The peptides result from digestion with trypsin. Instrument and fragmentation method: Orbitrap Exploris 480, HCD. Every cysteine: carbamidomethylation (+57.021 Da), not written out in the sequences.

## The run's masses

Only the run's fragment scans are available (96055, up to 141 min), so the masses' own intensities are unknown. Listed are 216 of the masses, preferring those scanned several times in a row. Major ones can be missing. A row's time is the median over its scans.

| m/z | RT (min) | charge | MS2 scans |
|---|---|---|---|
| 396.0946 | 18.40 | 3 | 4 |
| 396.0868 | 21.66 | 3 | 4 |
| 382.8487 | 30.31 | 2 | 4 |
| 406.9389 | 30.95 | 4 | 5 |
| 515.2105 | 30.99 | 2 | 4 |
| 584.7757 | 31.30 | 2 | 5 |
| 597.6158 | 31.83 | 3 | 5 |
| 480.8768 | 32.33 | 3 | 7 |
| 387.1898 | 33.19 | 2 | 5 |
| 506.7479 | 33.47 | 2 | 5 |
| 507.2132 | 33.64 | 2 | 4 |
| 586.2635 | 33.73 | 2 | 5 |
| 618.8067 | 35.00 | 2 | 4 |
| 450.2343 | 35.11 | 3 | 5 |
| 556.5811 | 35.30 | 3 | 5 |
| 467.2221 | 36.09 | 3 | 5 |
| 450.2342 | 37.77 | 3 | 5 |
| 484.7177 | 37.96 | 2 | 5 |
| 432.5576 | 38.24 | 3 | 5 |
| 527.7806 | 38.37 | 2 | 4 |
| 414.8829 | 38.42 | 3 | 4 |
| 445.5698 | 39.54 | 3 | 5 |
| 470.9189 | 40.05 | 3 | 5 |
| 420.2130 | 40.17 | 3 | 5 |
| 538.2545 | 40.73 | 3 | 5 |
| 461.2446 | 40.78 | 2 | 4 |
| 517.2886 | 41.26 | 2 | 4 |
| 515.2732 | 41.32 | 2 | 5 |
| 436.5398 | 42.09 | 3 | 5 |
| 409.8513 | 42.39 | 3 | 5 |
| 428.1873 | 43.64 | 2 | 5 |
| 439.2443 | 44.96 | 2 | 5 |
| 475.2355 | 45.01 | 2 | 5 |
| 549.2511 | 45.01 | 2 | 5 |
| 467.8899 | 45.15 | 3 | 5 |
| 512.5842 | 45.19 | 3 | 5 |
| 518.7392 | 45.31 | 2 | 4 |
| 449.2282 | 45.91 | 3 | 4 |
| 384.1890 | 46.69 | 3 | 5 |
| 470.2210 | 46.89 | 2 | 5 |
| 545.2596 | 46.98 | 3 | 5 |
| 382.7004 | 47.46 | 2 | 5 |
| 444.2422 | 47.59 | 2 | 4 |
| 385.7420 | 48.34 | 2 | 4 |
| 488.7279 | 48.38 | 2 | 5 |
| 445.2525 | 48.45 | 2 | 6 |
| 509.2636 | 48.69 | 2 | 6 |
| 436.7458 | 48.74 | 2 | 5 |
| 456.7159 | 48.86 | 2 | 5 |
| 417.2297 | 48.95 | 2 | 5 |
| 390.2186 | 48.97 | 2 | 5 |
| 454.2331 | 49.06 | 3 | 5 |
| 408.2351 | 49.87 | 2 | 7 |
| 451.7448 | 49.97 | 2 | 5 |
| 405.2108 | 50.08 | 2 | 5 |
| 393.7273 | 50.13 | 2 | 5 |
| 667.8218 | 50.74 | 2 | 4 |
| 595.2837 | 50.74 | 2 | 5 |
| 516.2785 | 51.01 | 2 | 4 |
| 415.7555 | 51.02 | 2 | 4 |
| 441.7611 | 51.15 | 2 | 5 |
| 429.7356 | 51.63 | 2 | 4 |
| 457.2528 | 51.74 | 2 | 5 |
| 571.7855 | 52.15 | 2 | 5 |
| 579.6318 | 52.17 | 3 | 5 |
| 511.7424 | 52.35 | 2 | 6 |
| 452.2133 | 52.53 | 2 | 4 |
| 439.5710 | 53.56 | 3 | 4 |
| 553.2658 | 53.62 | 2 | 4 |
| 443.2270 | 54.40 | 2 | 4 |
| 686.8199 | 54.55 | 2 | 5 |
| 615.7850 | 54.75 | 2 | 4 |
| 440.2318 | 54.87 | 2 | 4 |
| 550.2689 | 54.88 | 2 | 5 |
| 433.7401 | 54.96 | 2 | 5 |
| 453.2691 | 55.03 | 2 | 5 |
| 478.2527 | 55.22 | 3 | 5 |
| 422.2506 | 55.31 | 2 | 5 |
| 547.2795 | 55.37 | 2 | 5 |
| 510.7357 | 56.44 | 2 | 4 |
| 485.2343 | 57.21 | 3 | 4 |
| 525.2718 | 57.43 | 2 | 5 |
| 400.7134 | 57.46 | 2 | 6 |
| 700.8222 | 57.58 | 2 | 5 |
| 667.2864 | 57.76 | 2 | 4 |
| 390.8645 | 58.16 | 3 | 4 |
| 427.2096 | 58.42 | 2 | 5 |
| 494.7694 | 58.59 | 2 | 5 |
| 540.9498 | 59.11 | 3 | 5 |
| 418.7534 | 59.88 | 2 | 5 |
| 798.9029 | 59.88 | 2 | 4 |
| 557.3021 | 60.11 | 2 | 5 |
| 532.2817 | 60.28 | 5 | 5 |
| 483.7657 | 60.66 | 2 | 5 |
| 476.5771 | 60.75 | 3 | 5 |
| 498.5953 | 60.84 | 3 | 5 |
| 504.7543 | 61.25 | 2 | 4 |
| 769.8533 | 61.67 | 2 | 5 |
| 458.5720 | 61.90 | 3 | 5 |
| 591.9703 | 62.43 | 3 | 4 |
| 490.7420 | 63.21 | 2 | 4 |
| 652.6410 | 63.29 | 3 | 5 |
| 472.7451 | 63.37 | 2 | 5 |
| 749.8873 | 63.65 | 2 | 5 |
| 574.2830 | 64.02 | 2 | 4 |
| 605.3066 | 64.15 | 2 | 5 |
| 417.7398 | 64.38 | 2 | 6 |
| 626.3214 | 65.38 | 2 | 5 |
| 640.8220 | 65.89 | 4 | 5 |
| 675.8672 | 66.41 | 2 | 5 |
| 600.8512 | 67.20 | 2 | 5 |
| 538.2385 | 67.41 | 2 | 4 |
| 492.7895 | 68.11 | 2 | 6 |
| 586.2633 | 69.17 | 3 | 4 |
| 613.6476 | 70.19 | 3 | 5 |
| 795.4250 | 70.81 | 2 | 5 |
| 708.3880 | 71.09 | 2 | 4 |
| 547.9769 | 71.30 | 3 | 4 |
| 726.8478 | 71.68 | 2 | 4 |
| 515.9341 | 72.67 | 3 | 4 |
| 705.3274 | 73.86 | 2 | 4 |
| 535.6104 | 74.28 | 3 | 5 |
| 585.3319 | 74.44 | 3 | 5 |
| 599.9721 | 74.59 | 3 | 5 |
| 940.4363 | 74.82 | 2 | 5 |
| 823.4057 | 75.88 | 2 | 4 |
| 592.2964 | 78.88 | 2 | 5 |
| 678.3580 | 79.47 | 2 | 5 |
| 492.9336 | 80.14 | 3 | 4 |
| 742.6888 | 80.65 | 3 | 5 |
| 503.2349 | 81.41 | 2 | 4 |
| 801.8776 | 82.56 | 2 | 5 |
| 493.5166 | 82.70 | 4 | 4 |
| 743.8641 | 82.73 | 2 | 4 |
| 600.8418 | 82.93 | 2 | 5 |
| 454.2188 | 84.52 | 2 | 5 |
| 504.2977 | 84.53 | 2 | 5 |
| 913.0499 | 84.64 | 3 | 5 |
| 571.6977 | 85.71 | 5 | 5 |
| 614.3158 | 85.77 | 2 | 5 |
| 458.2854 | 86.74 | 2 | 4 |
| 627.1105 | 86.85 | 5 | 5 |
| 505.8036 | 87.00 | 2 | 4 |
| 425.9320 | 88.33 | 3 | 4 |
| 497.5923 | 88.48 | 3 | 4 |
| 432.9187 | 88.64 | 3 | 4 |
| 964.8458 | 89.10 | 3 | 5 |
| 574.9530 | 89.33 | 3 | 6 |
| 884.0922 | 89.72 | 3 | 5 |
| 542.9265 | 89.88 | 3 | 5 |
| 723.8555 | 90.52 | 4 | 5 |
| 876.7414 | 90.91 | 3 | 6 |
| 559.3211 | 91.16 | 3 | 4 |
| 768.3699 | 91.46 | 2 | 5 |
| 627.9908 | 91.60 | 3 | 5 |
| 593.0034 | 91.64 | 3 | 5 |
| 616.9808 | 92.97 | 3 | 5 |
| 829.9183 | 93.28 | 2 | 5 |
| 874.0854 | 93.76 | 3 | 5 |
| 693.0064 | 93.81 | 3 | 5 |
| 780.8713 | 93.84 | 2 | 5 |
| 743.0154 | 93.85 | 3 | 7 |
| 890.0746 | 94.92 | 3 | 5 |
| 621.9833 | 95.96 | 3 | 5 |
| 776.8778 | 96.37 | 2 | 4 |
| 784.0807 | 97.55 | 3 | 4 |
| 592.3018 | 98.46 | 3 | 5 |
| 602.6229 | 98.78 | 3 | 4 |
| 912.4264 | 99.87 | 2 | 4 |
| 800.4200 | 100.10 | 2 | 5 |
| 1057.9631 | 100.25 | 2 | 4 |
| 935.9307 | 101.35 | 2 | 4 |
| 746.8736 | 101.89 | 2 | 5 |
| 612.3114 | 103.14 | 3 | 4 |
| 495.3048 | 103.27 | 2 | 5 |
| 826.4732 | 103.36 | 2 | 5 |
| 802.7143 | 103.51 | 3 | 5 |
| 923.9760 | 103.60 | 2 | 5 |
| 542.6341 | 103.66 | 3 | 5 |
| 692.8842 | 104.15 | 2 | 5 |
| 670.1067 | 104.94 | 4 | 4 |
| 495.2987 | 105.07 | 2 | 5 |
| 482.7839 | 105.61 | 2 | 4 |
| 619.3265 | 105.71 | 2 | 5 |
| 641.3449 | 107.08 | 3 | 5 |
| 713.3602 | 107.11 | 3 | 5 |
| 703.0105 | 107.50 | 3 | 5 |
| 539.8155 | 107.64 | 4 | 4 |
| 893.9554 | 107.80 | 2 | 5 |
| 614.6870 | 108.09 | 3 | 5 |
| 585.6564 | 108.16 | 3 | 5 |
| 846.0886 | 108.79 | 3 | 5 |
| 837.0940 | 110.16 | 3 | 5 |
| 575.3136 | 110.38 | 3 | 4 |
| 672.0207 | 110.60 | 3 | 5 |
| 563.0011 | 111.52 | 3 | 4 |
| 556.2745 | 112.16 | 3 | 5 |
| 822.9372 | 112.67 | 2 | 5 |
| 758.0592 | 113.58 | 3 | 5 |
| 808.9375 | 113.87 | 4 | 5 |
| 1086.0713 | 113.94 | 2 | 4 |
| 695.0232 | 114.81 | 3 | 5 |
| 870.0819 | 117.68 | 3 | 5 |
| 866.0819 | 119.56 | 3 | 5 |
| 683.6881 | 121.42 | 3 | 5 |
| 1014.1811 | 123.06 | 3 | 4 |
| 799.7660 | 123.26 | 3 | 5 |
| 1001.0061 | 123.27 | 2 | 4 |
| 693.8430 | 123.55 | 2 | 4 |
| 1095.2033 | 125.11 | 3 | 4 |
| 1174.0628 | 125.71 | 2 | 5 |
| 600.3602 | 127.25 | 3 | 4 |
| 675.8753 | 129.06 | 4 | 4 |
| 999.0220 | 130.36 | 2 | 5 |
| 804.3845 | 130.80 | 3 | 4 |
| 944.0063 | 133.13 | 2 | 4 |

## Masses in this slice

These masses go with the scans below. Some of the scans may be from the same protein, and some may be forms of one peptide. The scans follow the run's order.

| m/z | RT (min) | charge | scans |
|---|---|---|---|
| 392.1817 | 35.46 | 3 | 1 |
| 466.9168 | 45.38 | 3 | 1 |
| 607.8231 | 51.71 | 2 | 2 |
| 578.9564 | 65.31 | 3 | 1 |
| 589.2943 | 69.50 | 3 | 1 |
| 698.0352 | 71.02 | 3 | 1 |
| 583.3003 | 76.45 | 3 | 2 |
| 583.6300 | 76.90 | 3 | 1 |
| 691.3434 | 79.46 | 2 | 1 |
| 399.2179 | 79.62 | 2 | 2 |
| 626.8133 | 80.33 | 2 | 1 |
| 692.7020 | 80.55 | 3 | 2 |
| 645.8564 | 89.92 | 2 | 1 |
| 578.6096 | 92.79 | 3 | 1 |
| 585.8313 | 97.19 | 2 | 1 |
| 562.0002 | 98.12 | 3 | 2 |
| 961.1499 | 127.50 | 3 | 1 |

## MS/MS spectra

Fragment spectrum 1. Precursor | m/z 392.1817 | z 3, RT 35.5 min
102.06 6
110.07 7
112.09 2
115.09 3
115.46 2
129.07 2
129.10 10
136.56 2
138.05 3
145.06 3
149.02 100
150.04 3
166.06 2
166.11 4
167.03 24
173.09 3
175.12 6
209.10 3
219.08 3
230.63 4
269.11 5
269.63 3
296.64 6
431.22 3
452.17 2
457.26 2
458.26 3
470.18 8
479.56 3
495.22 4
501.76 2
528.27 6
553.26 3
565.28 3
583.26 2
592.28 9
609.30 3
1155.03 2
Best candidate: MHSNLPGM[+15.9949]SGK
Estimated probability: 75%
Also possible: something unlisted, probability 25%
Fragment assignments:
  110.07 H immonium
  129.10 y1-H2O
  269.11 b2
  296.64 y6^2+
  452.17 b4-H2O
  470.18 b4
  495.22 y5
  528.27 y6-CH4SO
  583.26 b5
  592.28 y6

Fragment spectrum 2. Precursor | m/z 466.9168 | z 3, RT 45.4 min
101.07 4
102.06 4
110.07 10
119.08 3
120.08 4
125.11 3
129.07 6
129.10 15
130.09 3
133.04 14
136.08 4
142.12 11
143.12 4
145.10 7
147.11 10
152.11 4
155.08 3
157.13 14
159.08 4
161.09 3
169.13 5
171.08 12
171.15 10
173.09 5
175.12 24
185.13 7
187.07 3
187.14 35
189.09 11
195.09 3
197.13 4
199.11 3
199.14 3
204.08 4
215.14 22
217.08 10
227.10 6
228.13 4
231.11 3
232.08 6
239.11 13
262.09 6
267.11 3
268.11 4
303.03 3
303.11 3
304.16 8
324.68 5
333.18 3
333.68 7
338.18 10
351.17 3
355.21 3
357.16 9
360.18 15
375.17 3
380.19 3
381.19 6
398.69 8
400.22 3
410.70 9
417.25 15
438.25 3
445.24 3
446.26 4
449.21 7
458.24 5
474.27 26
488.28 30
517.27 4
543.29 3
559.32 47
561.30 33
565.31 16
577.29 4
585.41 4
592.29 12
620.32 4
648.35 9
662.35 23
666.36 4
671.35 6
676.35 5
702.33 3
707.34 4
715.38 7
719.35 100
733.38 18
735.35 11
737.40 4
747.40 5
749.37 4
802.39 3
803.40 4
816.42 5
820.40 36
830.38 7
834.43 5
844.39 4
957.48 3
Best candidate: THVQVTATSGLER
Estimated probability: 99%
Fragment assignments:
  101.07 Q immonium
  102.06 E immonium
  110.07 H immonium
  175.12 y1
  239.11 b2
  304.16 y2
  324.68 b6-H2O^2+
  333.68 b6^2+
  338.18 b3
  400.22 y3-NH3
  417.25 y3
  449.21 b4-NH3
  474.27 y4
  543.29 y5-H2O
  561.30 y5
  565.31 b5
  648.35 b6-H2O
  662.35 y6
  666.36 b6
  715.38 y7-H2O
  733.38 y7
  737.40 b7
  816.42 y8-H2O
  834.43 y8
Probably co-isolated: LTCAAIER [z=2] - b2 215.14, b3 375.17, y4 488.28, y5 559.32, y6 719.35, y7 820.40

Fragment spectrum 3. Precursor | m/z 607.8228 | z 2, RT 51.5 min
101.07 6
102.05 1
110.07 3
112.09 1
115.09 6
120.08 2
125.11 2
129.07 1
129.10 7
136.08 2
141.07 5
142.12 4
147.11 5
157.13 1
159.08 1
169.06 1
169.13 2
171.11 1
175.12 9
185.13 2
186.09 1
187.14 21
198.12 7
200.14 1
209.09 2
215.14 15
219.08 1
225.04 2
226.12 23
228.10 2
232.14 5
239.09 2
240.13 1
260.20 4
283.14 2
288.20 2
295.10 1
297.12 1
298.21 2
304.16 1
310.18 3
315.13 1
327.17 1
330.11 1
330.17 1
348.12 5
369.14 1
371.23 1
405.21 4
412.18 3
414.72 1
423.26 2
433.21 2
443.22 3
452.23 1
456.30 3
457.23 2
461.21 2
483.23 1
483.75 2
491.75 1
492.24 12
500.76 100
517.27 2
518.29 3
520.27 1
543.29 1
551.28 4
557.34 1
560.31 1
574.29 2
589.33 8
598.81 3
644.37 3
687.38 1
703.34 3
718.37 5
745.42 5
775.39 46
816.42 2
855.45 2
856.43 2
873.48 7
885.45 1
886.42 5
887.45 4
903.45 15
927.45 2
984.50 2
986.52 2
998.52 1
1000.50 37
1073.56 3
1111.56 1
Best candidate: LTPQGEALTER
Estimated probability: 99%
Fragment assignments:
  101.07 Q immonium
  102.05 E immonium
  112.09 R-NH3 immonium
  157.13 internal AL-CO
  175.12 y1
  185.13 internal AL
  186.09 internal QG
  187.14 a2
  198.12 internal PQ-CO
  215.14 b2
  226.12 internal PQ
  283.14 internal PQG
  297.12 internal QGE-H2O
  304.16 y2
  315.13 internal QGE
  327.17 internal TPQ
  405.21 y3
  412.18 internal PQGE
  443.22 y8-H2O^2+
  452.23 y8^2+
  491.75 y9-H2O^2+
  492.24 y9-NH3^2+
  500.76 y9^2+
  518.29 y4
  551.28 y10^2+
  589.33 y5
  598.81 precursor-H2O^2+
  718.37 y6
  775.39 y7
  886.42 y8-NH3
  903.45 y8
  1000.50 y9
Probably co-isolated: TLQQTSTPALR [z=2] - y2 288.20, y4 456.30, y5 557.34, y6 644.37, y7 745.42, y8 873.48

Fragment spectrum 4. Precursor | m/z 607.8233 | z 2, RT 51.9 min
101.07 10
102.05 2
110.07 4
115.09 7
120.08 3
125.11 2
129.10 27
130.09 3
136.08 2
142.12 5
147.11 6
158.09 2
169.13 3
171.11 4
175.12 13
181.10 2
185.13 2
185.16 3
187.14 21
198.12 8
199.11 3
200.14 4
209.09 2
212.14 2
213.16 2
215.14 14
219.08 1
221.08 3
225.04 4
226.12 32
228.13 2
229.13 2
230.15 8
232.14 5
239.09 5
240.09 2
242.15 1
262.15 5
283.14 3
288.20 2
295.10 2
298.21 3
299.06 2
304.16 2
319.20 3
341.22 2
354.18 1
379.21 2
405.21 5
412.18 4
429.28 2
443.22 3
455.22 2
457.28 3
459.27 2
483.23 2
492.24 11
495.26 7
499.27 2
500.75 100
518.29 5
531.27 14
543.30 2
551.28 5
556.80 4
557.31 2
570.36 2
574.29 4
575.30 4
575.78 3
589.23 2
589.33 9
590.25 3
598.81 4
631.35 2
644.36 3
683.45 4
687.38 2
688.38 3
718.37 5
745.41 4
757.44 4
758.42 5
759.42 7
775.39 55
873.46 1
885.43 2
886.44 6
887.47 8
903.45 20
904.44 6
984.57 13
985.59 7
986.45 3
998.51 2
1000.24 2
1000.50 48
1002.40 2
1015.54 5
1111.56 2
Same precursor as scan 3 and at about the same time. Recurring here: scan 3's y4, y5, y6, y7, y8, y9, y9^2+ and y10^2+.
Best candidate: LTPQGEALTER
Estimated probability: 99%
Fragment assignments:
  101.07 Q immonium
  102.05 E immonium
  158.09 y1-NH3
  171.11 internal TP-CO
  175.12 y1
  181.10 internal TP-H2O
  185.13 internal AL
  187.14 a2
  198.12 internal PQ-CO
  199.11 internal TP
  215.14 b2
  226.12 internal PQ
  283.14 internal PQG
  304.16 y2
  405.21 y3
  412.18 internal PQGE
  443.22 y8-H2O^2+
  492.24 y9-NH3^2+
  500.75 y9^2+
  518.29 y4
  551.28 y10^2+
  589.33 y5
  598.81 precursor-H2O^2+
  718.37 y6
  775.39 y7
  885.43 y8-H2O
  903.45 y8
  1000.50 y9
Probably co-isolated: TKGGIIIPDTAK [z=2] - y1 147.11, b2 230.15, y3 319.20, b5 457.28, y5 531.27, b6 570.36, y6 644.36, y7 757.44, y10 984.57

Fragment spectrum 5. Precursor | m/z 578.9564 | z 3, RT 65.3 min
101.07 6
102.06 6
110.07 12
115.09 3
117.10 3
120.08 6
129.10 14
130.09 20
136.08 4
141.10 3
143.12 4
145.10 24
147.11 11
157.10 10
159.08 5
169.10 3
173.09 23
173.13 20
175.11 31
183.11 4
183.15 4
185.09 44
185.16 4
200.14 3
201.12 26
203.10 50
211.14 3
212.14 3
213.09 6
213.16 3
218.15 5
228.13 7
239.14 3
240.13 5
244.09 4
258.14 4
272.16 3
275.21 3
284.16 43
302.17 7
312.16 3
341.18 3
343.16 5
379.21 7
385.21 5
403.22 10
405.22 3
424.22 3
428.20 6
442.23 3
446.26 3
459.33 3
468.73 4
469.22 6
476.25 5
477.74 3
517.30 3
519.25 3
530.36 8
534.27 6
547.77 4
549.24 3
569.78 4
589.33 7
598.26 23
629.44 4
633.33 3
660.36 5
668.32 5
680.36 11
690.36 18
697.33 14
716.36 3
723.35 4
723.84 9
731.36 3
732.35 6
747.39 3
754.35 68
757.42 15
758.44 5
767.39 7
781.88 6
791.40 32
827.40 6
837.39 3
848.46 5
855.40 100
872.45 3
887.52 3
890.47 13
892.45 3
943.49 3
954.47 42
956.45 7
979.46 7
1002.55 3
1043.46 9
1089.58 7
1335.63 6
Best candidate: TAVQDMSDEEVAALKK
Estimated probability: 90%
Fragment assignments:
  101.07 Q immonium
  102.06 E immonium
  129.10 y1-H2O
  130.09 y1-NH3
  145.10 a2
  147.11 y1
  173.09 b2
  272.16 b3
  275.21 y2
  459.33 y4
  530.36 y5
  629.44 y6
  668.32 y12^2+
  723.35 y13-H2O^2+
  723.84 y13-NH3^2+
  732.35 y13^2+
  781.88 y14^2+
  887.52 y8
  1002.55 y9
  1089.58 y10
  1335.63 y12
Probably co-isolated: VLADPELATAR [z=2] - b2 213.16, y6 660.36, y7 757.42, y8 872.45, y9 943.49

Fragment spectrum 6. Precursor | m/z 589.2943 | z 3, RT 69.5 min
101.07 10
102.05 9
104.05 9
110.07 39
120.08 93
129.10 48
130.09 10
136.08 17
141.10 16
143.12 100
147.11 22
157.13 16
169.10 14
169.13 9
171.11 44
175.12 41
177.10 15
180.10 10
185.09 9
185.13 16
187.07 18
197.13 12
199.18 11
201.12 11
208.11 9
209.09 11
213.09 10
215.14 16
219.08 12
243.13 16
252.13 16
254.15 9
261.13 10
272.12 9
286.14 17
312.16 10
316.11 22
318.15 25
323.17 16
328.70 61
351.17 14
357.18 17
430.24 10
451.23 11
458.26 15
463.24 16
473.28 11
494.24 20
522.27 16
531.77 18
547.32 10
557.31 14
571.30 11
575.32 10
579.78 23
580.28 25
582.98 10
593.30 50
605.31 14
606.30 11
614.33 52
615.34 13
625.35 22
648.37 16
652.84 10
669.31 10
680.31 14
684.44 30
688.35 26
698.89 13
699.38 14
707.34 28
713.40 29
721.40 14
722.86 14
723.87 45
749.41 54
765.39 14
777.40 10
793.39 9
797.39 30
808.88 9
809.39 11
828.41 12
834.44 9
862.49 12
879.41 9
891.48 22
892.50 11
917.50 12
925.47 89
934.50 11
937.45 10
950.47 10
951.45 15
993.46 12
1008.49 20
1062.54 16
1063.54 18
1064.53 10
Best candidate: GLM[+15.9949]AAEIHPDVPSPASR isolated at M+2
Estimated probability: 99%
Fragment assignments:
  102.05 E immonium
  104.05 M immonium
  110.07 H immonium
  143.12 a2
  171.11 b2
  175.12 y1
  254.15 b3-CH4SO
  272.12 internal AAE
  312.16 internal PDV
  318.15 b3
  430.24 y4
  451.23 internal AEIH
  463.24 y9^2+
  531.77 y10^2+
  614.33 y6
  652.84 y12^2+
  688.35 y13^2+
  713.40 y7
  723.87 y14^2+
  765.39 y15-CH4SO^2+
  797.39 y15^2+
  828.41 y8
  925.47 y9
  1062.54 y10
  1063.54 y10 iso1

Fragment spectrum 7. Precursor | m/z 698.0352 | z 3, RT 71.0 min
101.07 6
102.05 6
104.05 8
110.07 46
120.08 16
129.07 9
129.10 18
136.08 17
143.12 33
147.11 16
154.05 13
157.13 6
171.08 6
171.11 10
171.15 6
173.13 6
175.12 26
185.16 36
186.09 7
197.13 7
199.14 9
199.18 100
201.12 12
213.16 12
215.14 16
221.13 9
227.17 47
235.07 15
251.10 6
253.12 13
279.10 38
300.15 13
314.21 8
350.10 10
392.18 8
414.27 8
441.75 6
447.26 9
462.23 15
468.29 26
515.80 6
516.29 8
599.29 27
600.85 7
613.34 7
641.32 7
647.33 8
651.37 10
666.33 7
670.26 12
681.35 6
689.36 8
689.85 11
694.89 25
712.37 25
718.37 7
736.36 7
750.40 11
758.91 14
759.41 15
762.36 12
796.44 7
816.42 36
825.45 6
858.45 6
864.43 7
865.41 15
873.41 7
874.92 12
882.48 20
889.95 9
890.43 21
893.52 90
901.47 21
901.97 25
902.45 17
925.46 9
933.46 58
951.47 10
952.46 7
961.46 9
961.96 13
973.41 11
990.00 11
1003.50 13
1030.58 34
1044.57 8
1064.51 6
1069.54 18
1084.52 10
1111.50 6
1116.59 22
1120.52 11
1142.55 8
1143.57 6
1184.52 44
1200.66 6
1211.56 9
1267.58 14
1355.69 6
Best candidate: ILSM[+15.9949]DQSTAVHPSQLPPVR
Estimated probability: 99%
Fragment assignments:
  101.07 Q immonium
  104.05 M immonium
  110.07 H immonium
  175.12 y1
  199.18 a2
  227.17 b2
  314.21 b3
  350.10 internal SM[+15.9949]D
  447.26 y8^2+
  468.29 y4
  515.80 y9^2+
  600.85 y11^2+
  651.37 y12^2+
  694.89 y13^2+
  750.40 y14-NH3^2+
  758.91 y14^2+
  759.41 y14^2+ iso1
  816.42 y15^2+
  889.95 y16^2+
  893.52 y8
  901.47 y17-CH4SO^2+
  901.97 y17-CH4SO^2+ iso1
  933.46 y17^2+
  990.00 y18^2+
  1030.58 y9

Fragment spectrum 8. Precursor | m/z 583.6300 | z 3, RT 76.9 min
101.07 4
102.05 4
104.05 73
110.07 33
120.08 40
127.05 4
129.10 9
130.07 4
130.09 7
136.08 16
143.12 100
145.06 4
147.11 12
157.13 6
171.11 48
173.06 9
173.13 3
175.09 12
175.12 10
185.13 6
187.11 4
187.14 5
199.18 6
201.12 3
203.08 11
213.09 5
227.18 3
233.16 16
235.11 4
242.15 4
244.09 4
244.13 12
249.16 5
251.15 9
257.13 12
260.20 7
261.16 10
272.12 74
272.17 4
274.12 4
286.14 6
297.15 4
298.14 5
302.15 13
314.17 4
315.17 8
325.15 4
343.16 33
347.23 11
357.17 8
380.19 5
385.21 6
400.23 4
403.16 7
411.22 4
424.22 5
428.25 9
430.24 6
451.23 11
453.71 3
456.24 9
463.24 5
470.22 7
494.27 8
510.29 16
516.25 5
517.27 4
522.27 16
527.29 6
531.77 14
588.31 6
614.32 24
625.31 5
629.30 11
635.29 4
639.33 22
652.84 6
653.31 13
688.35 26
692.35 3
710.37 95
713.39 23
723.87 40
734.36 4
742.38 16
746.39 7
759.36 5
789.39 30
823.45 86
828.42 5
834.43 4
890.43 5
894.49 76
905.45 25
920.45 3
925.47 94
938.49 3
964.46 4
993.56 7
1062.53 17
Best candidate: GLMAAEIHPDVPSPASR isolated at M+1
Estimated probability: 99%
Fragment assignments:
  102.05 E immonium
  104.05 M immonium
  110.07 H immonium
  143.12 a2
  171.11 b2
  175.12 y1
  272.12 internal AAE
  274.12 internal MAA
  302.15 b3
  314.17 internal AEI
  343.16 internal SPAS
  380.19 internal EIH
  385.21 internal AAEI
  403.16 internal MAAE
  430.24 y4
  451.23 internal AEIH
  463.24 y9^2+
  531.77 y10^2+
  588.31 y11^2+
  614.32 y6
  652.84 y12^2+
  688.35 y13^2+
  713.39 y7
  723.87 y14^2+
  789.39 y15^2+
  828.42 y8
  925.47 y9
  1062.53 y10

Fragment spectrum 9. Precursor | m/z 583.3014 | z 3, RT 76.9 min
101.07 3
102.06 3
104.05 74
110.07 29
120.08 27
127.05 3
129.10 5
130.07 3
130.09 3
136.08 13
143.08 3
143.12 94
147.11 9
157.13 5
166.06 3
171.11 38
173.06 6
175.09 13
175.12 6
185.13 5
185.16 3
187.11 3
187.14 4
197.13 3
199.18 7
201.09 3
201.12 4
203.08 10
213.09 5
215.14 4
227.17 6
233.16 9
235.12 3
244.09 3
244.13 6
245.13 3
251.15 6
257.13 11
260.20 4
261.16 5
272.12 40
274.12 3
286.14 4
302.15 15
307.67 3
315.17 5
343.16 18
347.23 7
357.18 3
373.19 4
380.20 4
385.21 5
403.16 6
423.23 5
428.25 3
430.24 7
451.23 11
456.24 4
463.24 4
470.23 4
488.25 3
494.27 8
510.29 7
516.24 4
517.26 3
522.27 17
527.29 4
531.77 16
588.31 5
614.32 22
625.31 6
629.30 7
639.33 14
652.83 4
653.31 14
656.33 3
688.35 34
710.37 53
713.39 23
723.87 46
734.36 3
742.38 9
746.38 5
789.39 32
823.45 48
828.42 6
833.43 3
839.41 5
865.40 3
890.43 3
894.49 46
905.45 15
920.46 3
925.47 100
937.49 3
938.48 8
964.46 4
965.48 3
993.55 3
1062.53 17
Best candidate: GLMAAEIHPDVPSPASR
Estimated probability: 99%
Fragment assignments:
  102.06 E immonium
  104.05 M immonium
  110.07 H immonium
  143.08 internal AA
  143.12 a2
  171.11 b2
  175.09 internal MA-CO
  175.12 y1
  197.13 internal VP
  201.09 internal AE
  203.08 internal MA
  213.09 internal PD
  235.12 internal HP
  251.15 internal IH
  274.12 internal MAA
  302.15 b3
  307.67 y6^2+
  373.19 b4
  385.21 internal AAEI
  403.16 internal MAAE
  430.24 y4
  451.23 internal AEIH
  463.24 y9^2+
  531.77 y10^2+
  588.31 y11^2+
  614.32 y6
  652.83 y12^2+
  688.35 y13^2+
  713.39 y7
  723.87 y14^2+
  789.39 y15^2+
  828.42 y8
  920.46 b9
  925.47 y9
  1062.53 y10
Probably co-isolated: GDVALAEYSLK [z=2] - y1 147.11, b2 173.06, y2 260.20, b3 272.12, b4 343.16, y3 347.23, b5 456.24, y4 510.29, y5 639.33, y6 710.37, y7 823.45, y8 894.49, y9 993.55

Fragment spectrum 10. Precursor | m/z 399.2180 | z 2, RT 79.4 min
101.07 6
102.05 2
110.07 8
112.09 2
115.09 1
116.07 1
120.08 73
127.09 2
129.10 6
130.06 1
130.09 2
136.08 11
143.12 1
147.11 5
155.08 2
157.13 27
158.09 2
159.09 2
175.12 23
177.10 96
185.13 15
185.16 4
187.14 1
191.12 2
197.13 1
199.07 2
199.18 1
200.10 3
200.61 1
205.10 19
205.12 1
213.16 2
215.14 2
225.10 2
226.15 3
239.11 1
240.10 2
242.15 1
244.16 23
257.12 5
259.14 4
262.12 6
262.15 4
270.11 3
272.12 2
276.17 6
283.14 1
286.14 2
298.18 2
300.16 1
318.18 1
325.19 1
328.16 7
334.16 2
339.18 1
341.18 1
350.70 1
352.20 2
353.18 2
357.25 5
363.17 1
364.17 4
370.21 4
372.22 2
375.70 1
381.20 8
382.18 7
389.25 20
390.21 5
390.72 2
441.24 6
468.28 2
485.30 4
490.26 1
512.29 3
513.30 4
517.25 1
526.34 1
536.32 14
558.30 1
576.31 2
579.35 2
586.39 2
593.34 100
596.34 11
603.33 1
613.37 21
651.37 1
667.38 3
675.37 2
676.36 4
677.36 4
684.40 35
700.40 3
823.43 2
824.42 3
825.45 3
Best candidate: GFGFLTR
Estimated probability: 80%
Also possible: something unlisted, probability 20%
Fragment assignments:
  112.09 R-NH3 immonium
  120.08 F immonium
  158.09 y1-NH3
  175.12 y1
  177.10 a2
  187.14 internal LT-CO
  197.13 internal LT-H2O
  205.10 b2
  215.14 internal LT
  259.14 y2-NH3
  262.12 b3
  276.17 y2
  318.18 internal GFL
  372.22 y3-NH3
  389.25 y3
  536.32 y4
  576.31 y5-NH3
  593.34 y5

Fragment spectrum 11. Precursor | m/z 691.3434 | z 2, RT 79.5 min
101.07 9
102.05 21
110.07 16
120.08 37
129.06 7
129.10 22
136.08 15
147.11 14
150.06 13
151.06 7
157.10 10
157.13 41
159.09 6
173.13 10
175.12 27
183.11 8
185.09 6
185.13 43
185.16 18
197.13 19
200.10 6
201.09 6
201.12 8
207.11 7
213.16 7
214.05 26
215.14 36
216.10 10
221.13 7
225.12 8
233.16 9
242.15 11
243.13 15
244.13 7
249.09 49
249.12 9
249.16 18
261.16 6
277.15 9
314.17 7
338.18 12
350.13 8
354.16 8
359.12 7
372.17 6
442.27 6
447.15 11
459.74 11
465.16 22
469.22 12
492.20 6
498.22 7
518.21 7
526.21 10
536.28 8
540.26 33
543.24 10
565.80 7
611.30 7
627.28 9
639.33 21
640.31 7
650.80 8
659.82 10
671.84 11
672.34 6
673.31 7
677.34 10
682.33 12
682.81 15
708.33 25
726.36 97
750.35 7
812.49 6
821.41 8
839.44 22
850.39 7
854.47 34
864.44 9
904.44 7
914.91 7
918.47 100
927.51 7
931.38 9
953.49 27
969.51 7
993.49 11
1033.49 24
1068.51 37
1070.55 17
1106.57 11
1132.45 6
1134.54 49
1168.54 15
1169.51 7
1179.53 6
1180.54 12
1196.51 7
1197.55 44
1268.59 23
Best candidate: IAEDNLSVAMYR
Estimated probability: 99%
Fragment assignments:
  102.05 E immonium
  136.08 Y immonium
  157.13 a2
  175.12 y1
  185.13 b2
  314.17 b3
  338.18 y2
  469.22 y3
  526.21 b5-NH3
  540.26 y4
  543.24 b5
  639.33 y5
  682.33 precursor-H2O^2+
  726.36 y6
  839.44 y7
  953.49 y8
  1068.51 y9
  1197.55 y10
  1268.59 y11
Probably co-isolated: TM[+15.9949]TDPLGDM[+15.9949]LTR [z=2] - b2 249.09, b3 350.13, b4 465.16, y6 708.33, y8 918.47, y9 1033.49, y10 1134.54

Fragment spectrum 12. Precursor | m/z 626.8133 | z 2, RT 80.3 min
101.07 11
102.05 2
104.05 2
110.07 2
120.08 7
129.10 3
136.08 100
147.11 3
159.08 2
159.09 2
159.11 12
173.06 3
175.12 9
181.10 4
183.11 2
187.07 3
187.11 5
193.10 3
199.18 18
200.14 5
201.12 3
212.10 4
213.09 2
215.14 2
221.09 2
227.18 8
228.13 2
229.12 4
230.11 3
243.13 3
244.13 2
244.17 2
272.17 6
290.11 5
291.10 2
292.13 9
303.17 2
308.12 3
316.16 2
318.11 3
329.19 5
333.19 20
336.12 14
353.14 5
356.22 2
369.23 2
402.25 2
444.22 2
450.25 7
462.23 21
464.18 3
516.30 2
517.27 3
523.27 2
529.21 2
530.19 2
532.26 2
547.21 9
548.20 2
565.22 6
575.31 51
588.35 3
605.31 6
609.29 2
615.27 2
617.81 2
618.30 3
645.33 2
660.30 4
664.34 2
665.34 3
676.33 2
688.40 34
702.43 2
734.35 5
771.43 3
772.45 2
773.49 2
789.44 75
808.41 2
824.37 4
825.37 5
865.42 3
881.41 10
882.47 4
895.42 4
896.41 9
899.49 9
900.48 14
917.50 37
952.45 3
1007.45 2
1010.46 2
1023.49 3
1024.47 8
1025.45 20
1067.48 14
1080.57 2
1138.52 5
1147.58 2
Best candidate: DGYQTILEGTR
Estimated probability: 99%
Fragment assignments:
  101.07 Q immonium
  102.05 E immonium
  136.08 Y immonium
  173.06 b2
  175.12 y1
  187.07 internal EG
  193.10 internal GY-CO
  199.18 internal IL-CO
  212.10 internal QT-H2O
  215.14 internal TI
  221.09 internal GY
  227.18 internal IL
  230.11 internal QT
  243.13 internal LE
  292.13 internal YQ
  308.12 a3
  316.16 y3-NH3
  318.11 b3-H2O
  333.19 y3
  336.12 b3
  356.22 internal ILE
  444.22 y4-H2O
  450.25 y8-H2O^2+
  462.23 y4
  464.18 b4
  547.21 b5-H2O
  565.22 b5
  575.31 y5
  617.81 precursor-H2O^2+
  618.30 precursor-NH3^2+
  660.30 b6-H2O
  688.40 y6
  771.43 y7-H2O
  789.44 y7
  899.49 y8-H2O
  900.48 y8-NH3
  917.50 y8
  1080.57 y9
Probably co-isolated: IDASGYEFPPR [z=2] - b2 229.12, y2 272.17, y3 369.23, y4 516.30, y5 645.33, y7 865.42, y8 952.45, y9 1023.49

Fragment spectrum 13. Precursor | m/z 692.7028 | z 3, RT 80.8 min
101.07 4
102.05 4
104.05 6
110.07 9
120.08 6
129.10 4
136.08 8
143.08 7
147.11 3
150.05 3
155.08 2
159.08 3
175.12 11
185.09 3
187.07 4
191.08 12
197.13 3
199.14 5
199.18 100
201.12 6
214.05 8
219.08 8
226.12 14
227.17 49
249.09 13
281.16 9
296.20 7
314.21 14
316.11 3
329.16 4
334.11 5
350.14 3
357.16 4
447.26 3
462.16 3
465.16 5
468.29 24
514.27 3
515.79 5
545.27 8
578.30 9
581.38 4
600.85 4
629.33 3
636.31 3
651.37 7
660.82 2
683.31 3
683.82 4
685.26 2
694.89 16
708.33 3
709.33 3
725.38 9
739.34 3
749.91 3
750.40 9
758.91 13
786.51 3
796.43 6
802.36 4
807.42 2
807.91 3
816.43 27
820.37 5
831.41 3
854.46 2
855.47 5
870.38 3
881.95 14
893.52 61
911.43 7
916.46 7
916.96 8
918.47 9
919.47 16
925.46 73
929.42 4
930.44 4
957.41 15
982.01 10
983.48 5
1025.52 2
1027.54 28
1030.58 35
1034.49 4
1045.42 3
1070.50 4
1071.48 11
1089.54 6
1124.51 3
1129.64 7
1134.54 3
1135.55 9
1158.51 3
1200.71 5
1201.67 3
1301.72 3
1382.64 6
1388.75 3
Compared with scan 7, this peptide measures about 16.00 Da lighter. The peaks in common include scan 7's y8^2+, y9, y9^2+, y11^2+, y12^2+, y13^2+, y14^2+ and y15^2+. Shifted by that mass, divided by the ion's charge: that scan's y16^2+ to 881.95, y17^2+ to 925.46, y18^2+ to 982.01.
Best candidate: ILSMDQSTAVHPSQLPPVR
Estimated probability: 99%
Fragment assignments:
  101.07 Q immonium
  104.05 M immonium
  110.07 H immonium
  175.12 y1
  185.09 internal PS
  191.08 internal SM-CO
  197.13 internal PV
  199.18 a2
  201.12 internal LS
  219.08 internal SM
  227.17 b2
  296.20 b3-H2O
  314.21 b3
  334.11 internal SMD
  447.26 y8^2+
  462.16 internal SMDQ
  468.29 y4
  515.79 y9^2+
  581.38 y5
  600.85 y11^2+
  651.37 y12^2+
  694.89 y13^2+
  749.91 y14-H2O^2+
  750.40 y14-NH3^2+
  758.91 y14^2+
  807.42 y15-H2O^2+
  807.91 y15-NH3^2+
  816.43 y15^2+
  881.95 y16^2+
  893.52 y8
  916.46 y17-H2O^2+
  916.96 y17-NH3^2+
  925.46 y17^2+
  982.01 y18^2+
  1030.58 y9
  1129.64 y10
  1388.75 y13
Probably co-isolated: TM[+15.9949]TDPLGDM[+15.9949]LTR [z=2] - b2 249.09, b3 350.14, b4 465.16, y6 708.33, y8 918.47, y10 1134.54

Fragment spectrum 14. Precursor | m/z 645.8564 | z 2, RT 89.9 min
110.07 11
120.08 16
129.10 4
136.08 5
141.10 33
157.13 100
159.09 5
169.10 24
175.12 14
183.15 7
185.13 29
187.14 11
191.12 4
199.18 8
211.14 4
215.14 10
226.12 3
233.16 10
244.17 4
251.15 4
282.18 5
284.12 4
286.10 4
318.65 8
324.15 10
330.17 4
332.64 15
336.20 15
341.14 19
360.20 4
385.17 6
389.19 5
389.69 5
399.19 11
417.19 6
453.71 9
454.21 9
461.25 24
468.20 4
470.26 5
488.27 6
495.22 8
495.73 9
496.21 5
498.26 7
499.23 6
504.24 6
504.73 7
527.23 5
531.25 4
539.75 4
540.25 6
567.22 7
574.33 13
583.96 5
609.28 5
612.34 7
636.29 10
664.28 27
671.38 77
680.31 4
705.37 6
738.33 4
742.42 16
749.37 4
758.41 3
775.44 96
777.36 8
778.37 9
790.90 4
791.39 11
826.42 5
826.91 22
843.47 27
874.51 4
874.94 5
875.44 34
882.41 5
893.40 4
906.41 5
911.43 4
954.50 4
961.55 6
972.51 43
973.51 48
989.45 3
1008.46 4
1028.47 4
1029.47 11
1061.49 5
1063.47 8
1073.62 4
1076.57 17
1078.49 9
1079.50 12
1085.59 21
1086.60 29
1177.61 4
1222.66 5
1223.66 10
Best candidate: LTDSVPYLLNR
Estimated probability: 99%
Fragment assignments:
  136.08 Y immonium
  175.12 y1
  187.14 a2
  215.14 b2
  330.17 b3
  399.19 b4-H2O
  417.19 b4
  498.26 b5-H2O
  758.41 y6-NH3
  775.44 y6
  874.51 y7
  961.55 y8
  1076.57 y9
  1177.61 y10
Probably co-isolated: ALPAGDWHIETAPLTANR [z=3] - b2 185.13, b3 282.18, y3 360.20, y4 461.25, y5 574.33, y6 671.38, y7 742.42, y8 843.47, y9 972.51, y10 1085.59

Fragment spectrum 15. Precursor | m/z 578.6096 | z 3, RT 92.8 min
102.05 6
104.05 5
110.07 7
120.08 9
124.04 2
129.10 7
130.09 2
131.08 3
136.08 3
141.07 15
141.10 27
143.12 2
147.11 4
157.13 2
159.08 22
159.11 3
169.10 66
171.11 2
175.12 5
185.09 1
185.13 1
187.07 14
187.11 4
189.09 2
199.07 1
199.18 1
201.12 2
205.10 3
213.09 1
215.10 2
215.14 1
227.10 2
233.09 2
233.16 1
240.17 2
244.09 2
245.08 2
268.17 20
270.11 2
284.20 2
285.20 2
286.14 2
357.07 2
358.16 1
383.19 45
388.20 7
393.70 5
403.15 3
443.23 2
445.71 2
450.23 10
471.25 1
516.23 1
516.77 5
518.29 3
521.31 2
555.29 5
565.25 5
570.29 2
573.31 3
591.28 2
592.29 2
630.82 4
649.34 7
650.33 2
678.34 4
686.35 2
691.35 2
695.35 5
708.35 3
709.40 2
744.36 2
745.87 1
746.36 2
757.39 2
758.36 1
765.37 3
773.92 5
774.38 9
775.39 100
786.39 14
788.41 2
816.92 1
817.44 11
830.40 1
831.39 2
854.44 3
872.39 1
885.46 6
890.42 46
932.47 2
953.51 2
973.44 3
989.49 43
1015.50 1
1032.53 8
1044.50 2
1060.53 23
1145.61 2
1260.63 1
Best candidate: GEGTEDIFVHMETLR
Estimated probability: 99%
Fragment assignments:
  102.05 E immonium
  104.05 M immonium
  110.07 H immonium
  120.08 F immonium
  159.08 a2
  175.12 y1
  187.07 b2
  244.09 b3
  358.16 internal EDI
  393.70 y6^2+
  403.15 internal GTED
  443.23 y7^2+
  516.77 y8^2+
  518.29 y4
  573.31 y9^2+
  630.82 y10^2+
  649.34 y5
  686.35 y11-H2O^2+
  695.35 y11^2+
  745.87 y12^2+
  746.36 y12^2+ iso1
  765.37 y13-H2O^2+
  774.38 y13^2+
  786.39 y6
  885.46 y7
  1015.50 y8-NH3
  1032.53 y8
  1145.61 y9
  1260.63 y10

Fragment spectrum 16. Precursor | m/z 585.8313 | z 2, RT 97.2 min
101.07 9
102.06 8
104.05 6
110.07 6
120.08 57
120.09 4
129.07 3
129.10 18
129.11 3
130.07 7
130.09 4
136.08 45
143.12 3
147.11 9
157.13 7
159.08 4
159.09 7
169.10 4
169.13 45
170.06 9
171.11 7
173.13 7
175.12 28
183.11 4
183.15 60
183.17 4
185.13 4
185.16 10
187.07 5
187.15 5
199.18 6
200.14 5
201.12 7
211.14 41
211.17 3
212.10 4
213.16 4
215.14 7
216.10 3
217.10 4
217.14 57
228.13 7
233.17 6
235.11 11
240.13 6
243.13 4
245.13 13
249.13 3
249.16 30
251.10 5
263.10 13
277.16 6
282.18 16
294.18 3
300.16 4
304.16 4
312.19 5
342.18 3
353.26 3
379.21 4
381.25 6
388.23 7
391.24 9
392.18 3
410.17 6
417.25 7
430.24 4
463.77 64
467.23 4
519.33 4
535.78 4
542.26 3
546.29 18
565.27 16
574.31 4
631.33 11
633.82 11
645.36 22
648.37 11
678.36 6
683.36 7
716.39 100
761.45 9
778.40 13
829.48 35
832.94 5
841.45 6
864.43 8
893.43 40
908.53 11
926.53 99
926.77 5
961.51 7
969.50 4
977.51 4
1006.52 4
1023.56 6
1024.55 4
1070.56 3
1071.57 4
Best candidate: LMPLAVELER
Estimated probability: 99%
Fragment assignments:
  102.06 E immonium
  104.05 M immonium
  129.11 R immonium
  175.12 y1
  217.14 a2
  245.13 b2
  282.18 internal PLA
  304.16 y2
  342.18 b3
  381.25 internal PLAV
  417.25 y3
  463.77 y8^2+
  546.29 y4
  645.36 y5
  716.39 y6
  829.48 y7
  908.53 y8-H2O
  926.53 y8

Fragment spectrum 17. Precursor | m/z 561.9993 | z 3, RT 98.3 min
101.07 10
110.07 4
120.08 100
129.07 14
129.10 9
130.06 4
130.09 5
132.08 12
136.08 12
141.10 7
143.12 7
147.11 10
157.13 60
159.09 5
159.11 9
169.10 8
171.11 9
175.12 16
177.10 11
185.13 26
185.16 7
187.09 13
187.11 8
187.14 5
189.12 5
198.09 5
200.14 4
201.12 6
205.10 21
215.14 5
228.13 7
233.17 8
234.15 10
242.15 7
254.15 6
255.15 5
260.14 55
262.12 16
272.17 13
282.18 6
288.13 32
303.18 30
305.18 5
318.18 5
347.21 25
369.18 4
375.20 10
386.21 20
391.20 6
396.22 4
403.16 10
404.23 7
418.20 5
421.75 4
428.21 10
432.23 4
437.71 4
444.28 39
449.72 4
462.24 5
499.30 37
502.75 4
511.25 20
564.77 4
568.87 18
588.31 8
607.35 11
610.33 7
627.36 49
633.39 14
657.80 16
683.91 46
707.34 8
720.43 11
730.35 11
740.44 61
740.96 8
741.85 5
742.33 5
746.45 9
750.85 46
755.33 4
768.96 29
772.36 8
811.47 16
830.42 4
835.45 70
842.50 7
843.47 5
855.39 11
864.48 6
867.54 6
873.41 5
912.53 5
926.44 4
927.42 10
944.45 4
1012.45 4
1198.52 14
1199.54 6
Best candidate: FGLTELRPGQVVLVR
Estimated probability: 99%
Fragment assignments:
  101.07 Q immonium
  120.08 F immonium
  175.12 y1
  177.10 a2
  187.09 b2-H2O
  205.10 b2
  318.18 b3
  568.87 y10^2+
  633.39 y11^2+
  683.91 y12^2+
  768.96 y14^2+
  842.50 precursor^2+
  867.54 y8
Probably co-isolated: TWDLYPLSK [z=2] - y1 147.11, y2 234.15, b2 288.13, b3 403.16, y4 444.28, y6 720.43, y7 835.45

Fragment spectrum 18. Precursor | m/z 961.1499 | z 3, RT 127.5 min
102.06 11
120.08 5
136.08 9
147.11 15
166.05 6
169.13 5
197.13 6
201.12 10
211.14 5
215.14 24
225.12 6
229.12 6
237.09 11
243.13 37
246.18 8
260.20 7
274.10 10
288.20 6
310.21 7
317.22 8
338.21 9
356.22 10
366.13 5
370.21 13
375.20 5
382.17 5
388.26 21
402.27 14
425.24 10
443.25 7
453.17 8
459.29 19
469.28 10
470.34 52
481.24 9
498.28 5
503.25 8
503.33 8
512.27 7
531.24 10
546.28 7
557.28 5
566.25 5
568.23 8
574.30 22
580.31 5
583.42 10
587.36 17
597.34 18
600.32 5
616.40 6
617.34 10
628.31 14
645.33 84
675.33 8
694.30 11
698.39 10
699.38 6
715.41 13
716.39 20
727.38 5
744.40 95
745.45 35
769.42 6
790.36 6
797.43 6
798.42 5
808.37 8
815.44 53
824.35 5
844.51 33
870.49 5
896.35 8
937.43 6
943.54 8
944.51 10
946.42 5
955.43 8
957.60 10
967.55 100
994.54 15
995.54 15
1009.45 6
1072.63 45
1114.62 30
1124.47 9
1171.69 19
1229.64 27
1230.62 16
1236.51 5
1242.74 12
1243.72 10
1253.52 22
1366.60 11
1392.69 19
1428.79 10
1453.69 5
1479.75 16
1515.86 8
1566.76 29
Best candidate: ISSNEYSDLDELSGEAVDLVEITGVVK
Estimated probability: 99%
Fragment assignments:
  102.06 E immonium
  136.08 Y immonium
  147.11 y1
  201.12 b2
  246.18 y2
  274.10 internal SGE
  366.13 internal YSD
  402.27 y4
  503.25 a5
  503.33 y5
  531.24 b5
  616.40 y6
  694.30 b6
  745.45 y7
  844.51 y8
  870.49 y17-H2O^2+
  896.35 b8
  957.60 y9
  1009.45 b9
  1072.63 y10
  1124.47 b10
  1171.69 y11
  1236.51 b11-NH3
  1242.74 y12
  1253.52 b11
  1366.60 b12
  1428.79 y14
Probably co-isolated: ELLSSYDFPGDDIPIIK [z=2] - b2 243.13, y2 260.20, b3 356.22, b4 443.25, y4 470.34, y5 583.42, b7 808.37, y9 967.55, y10 1114.62, y11 1229.64, y13 1479.75, y14 1566.76

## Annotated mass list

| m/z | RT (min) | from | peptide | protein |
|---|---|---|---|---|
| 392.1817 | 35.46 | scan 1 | MHSNLPGM[+15.9949]SGK (uncertain) | MarR family transcriptional regulator (Q1M4P0), if the peptide is right |
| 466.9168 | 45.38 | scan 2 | THVQVTATSGLER | cspA5 |
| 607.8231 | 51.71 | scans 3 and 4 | LTPQGEALTER | MarR family transcriptional regulator (Q1M4P0) |
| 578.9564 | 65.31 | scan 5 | TAVQDMSDEEVAALKK | MarR family transcriptional regulator (Q1M4P0) |
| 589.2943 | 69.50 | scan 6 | GLM[+15.9949]AAEIHPDVPSPASR isolated at M+2 | cspA5 |
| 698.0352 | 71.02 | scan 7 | ILSM[+15.9949]DQSTAVHPSQLPPVR | cspA5 |
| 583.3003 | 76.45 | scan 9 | GLMAAEIHPDVPSPASR | cspA5 |
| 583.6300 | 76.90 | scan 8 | GLMAAEIHPDVPSPASR isolated at M+1 | cspA5 |
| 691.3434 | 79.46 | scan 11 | IAEDNLSVAMYR | MarR family transcriptional regulator (Q1M4P0) |
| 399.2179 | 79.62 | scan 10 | GFGFLTR (uncertain) | cspA5, if the peptide is right |
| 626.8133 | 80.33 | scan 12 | DGYQTILEGTR | cspA5 |
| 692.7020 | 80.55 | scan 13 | ILSMDQSTAVHPSQLPPVR | cspA5 |
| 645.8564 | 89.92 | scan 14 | LTDSVPYLLNR | MarR family transcriptional regulator (Q1M4P0) |
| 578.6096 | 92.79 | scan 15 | GEGTEDIFVHMETLR | cspA5 |
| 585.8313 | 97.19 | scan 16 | LMPLAVELER | MarR family transcriptional regulator (Q1M4P0) |
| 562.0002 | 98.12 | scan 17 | FGLTELRPGQVVLVR | cspA5 |
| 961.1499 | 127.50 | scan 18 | ISSNEYSDLDELSGEAVDLVEITGVVK | cspA5 |

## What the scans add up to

- Scans 2, 6, 7, 8, 9, 12, 13, 15, 17 and 18: 7 peptides of Cold shock protein (cspA5, Q1MHG9, Rhizobium johnstonii). These scans cover residues 5-31, 61-71, 88-119, 137-151, 153-167 and 174-190 of its 192 residues. Scan 10 may belong here too.
- Scans 3, 4, 5, 11, 14 and 16: 5 peptides of MarR family transcriptional regulator (pRL120219, Q1M4P0, Rhizobium johnstonii). These scans cover residues 4-14, 27-38 and 94-130 of its 150 residues. Scan 1 may belong here too.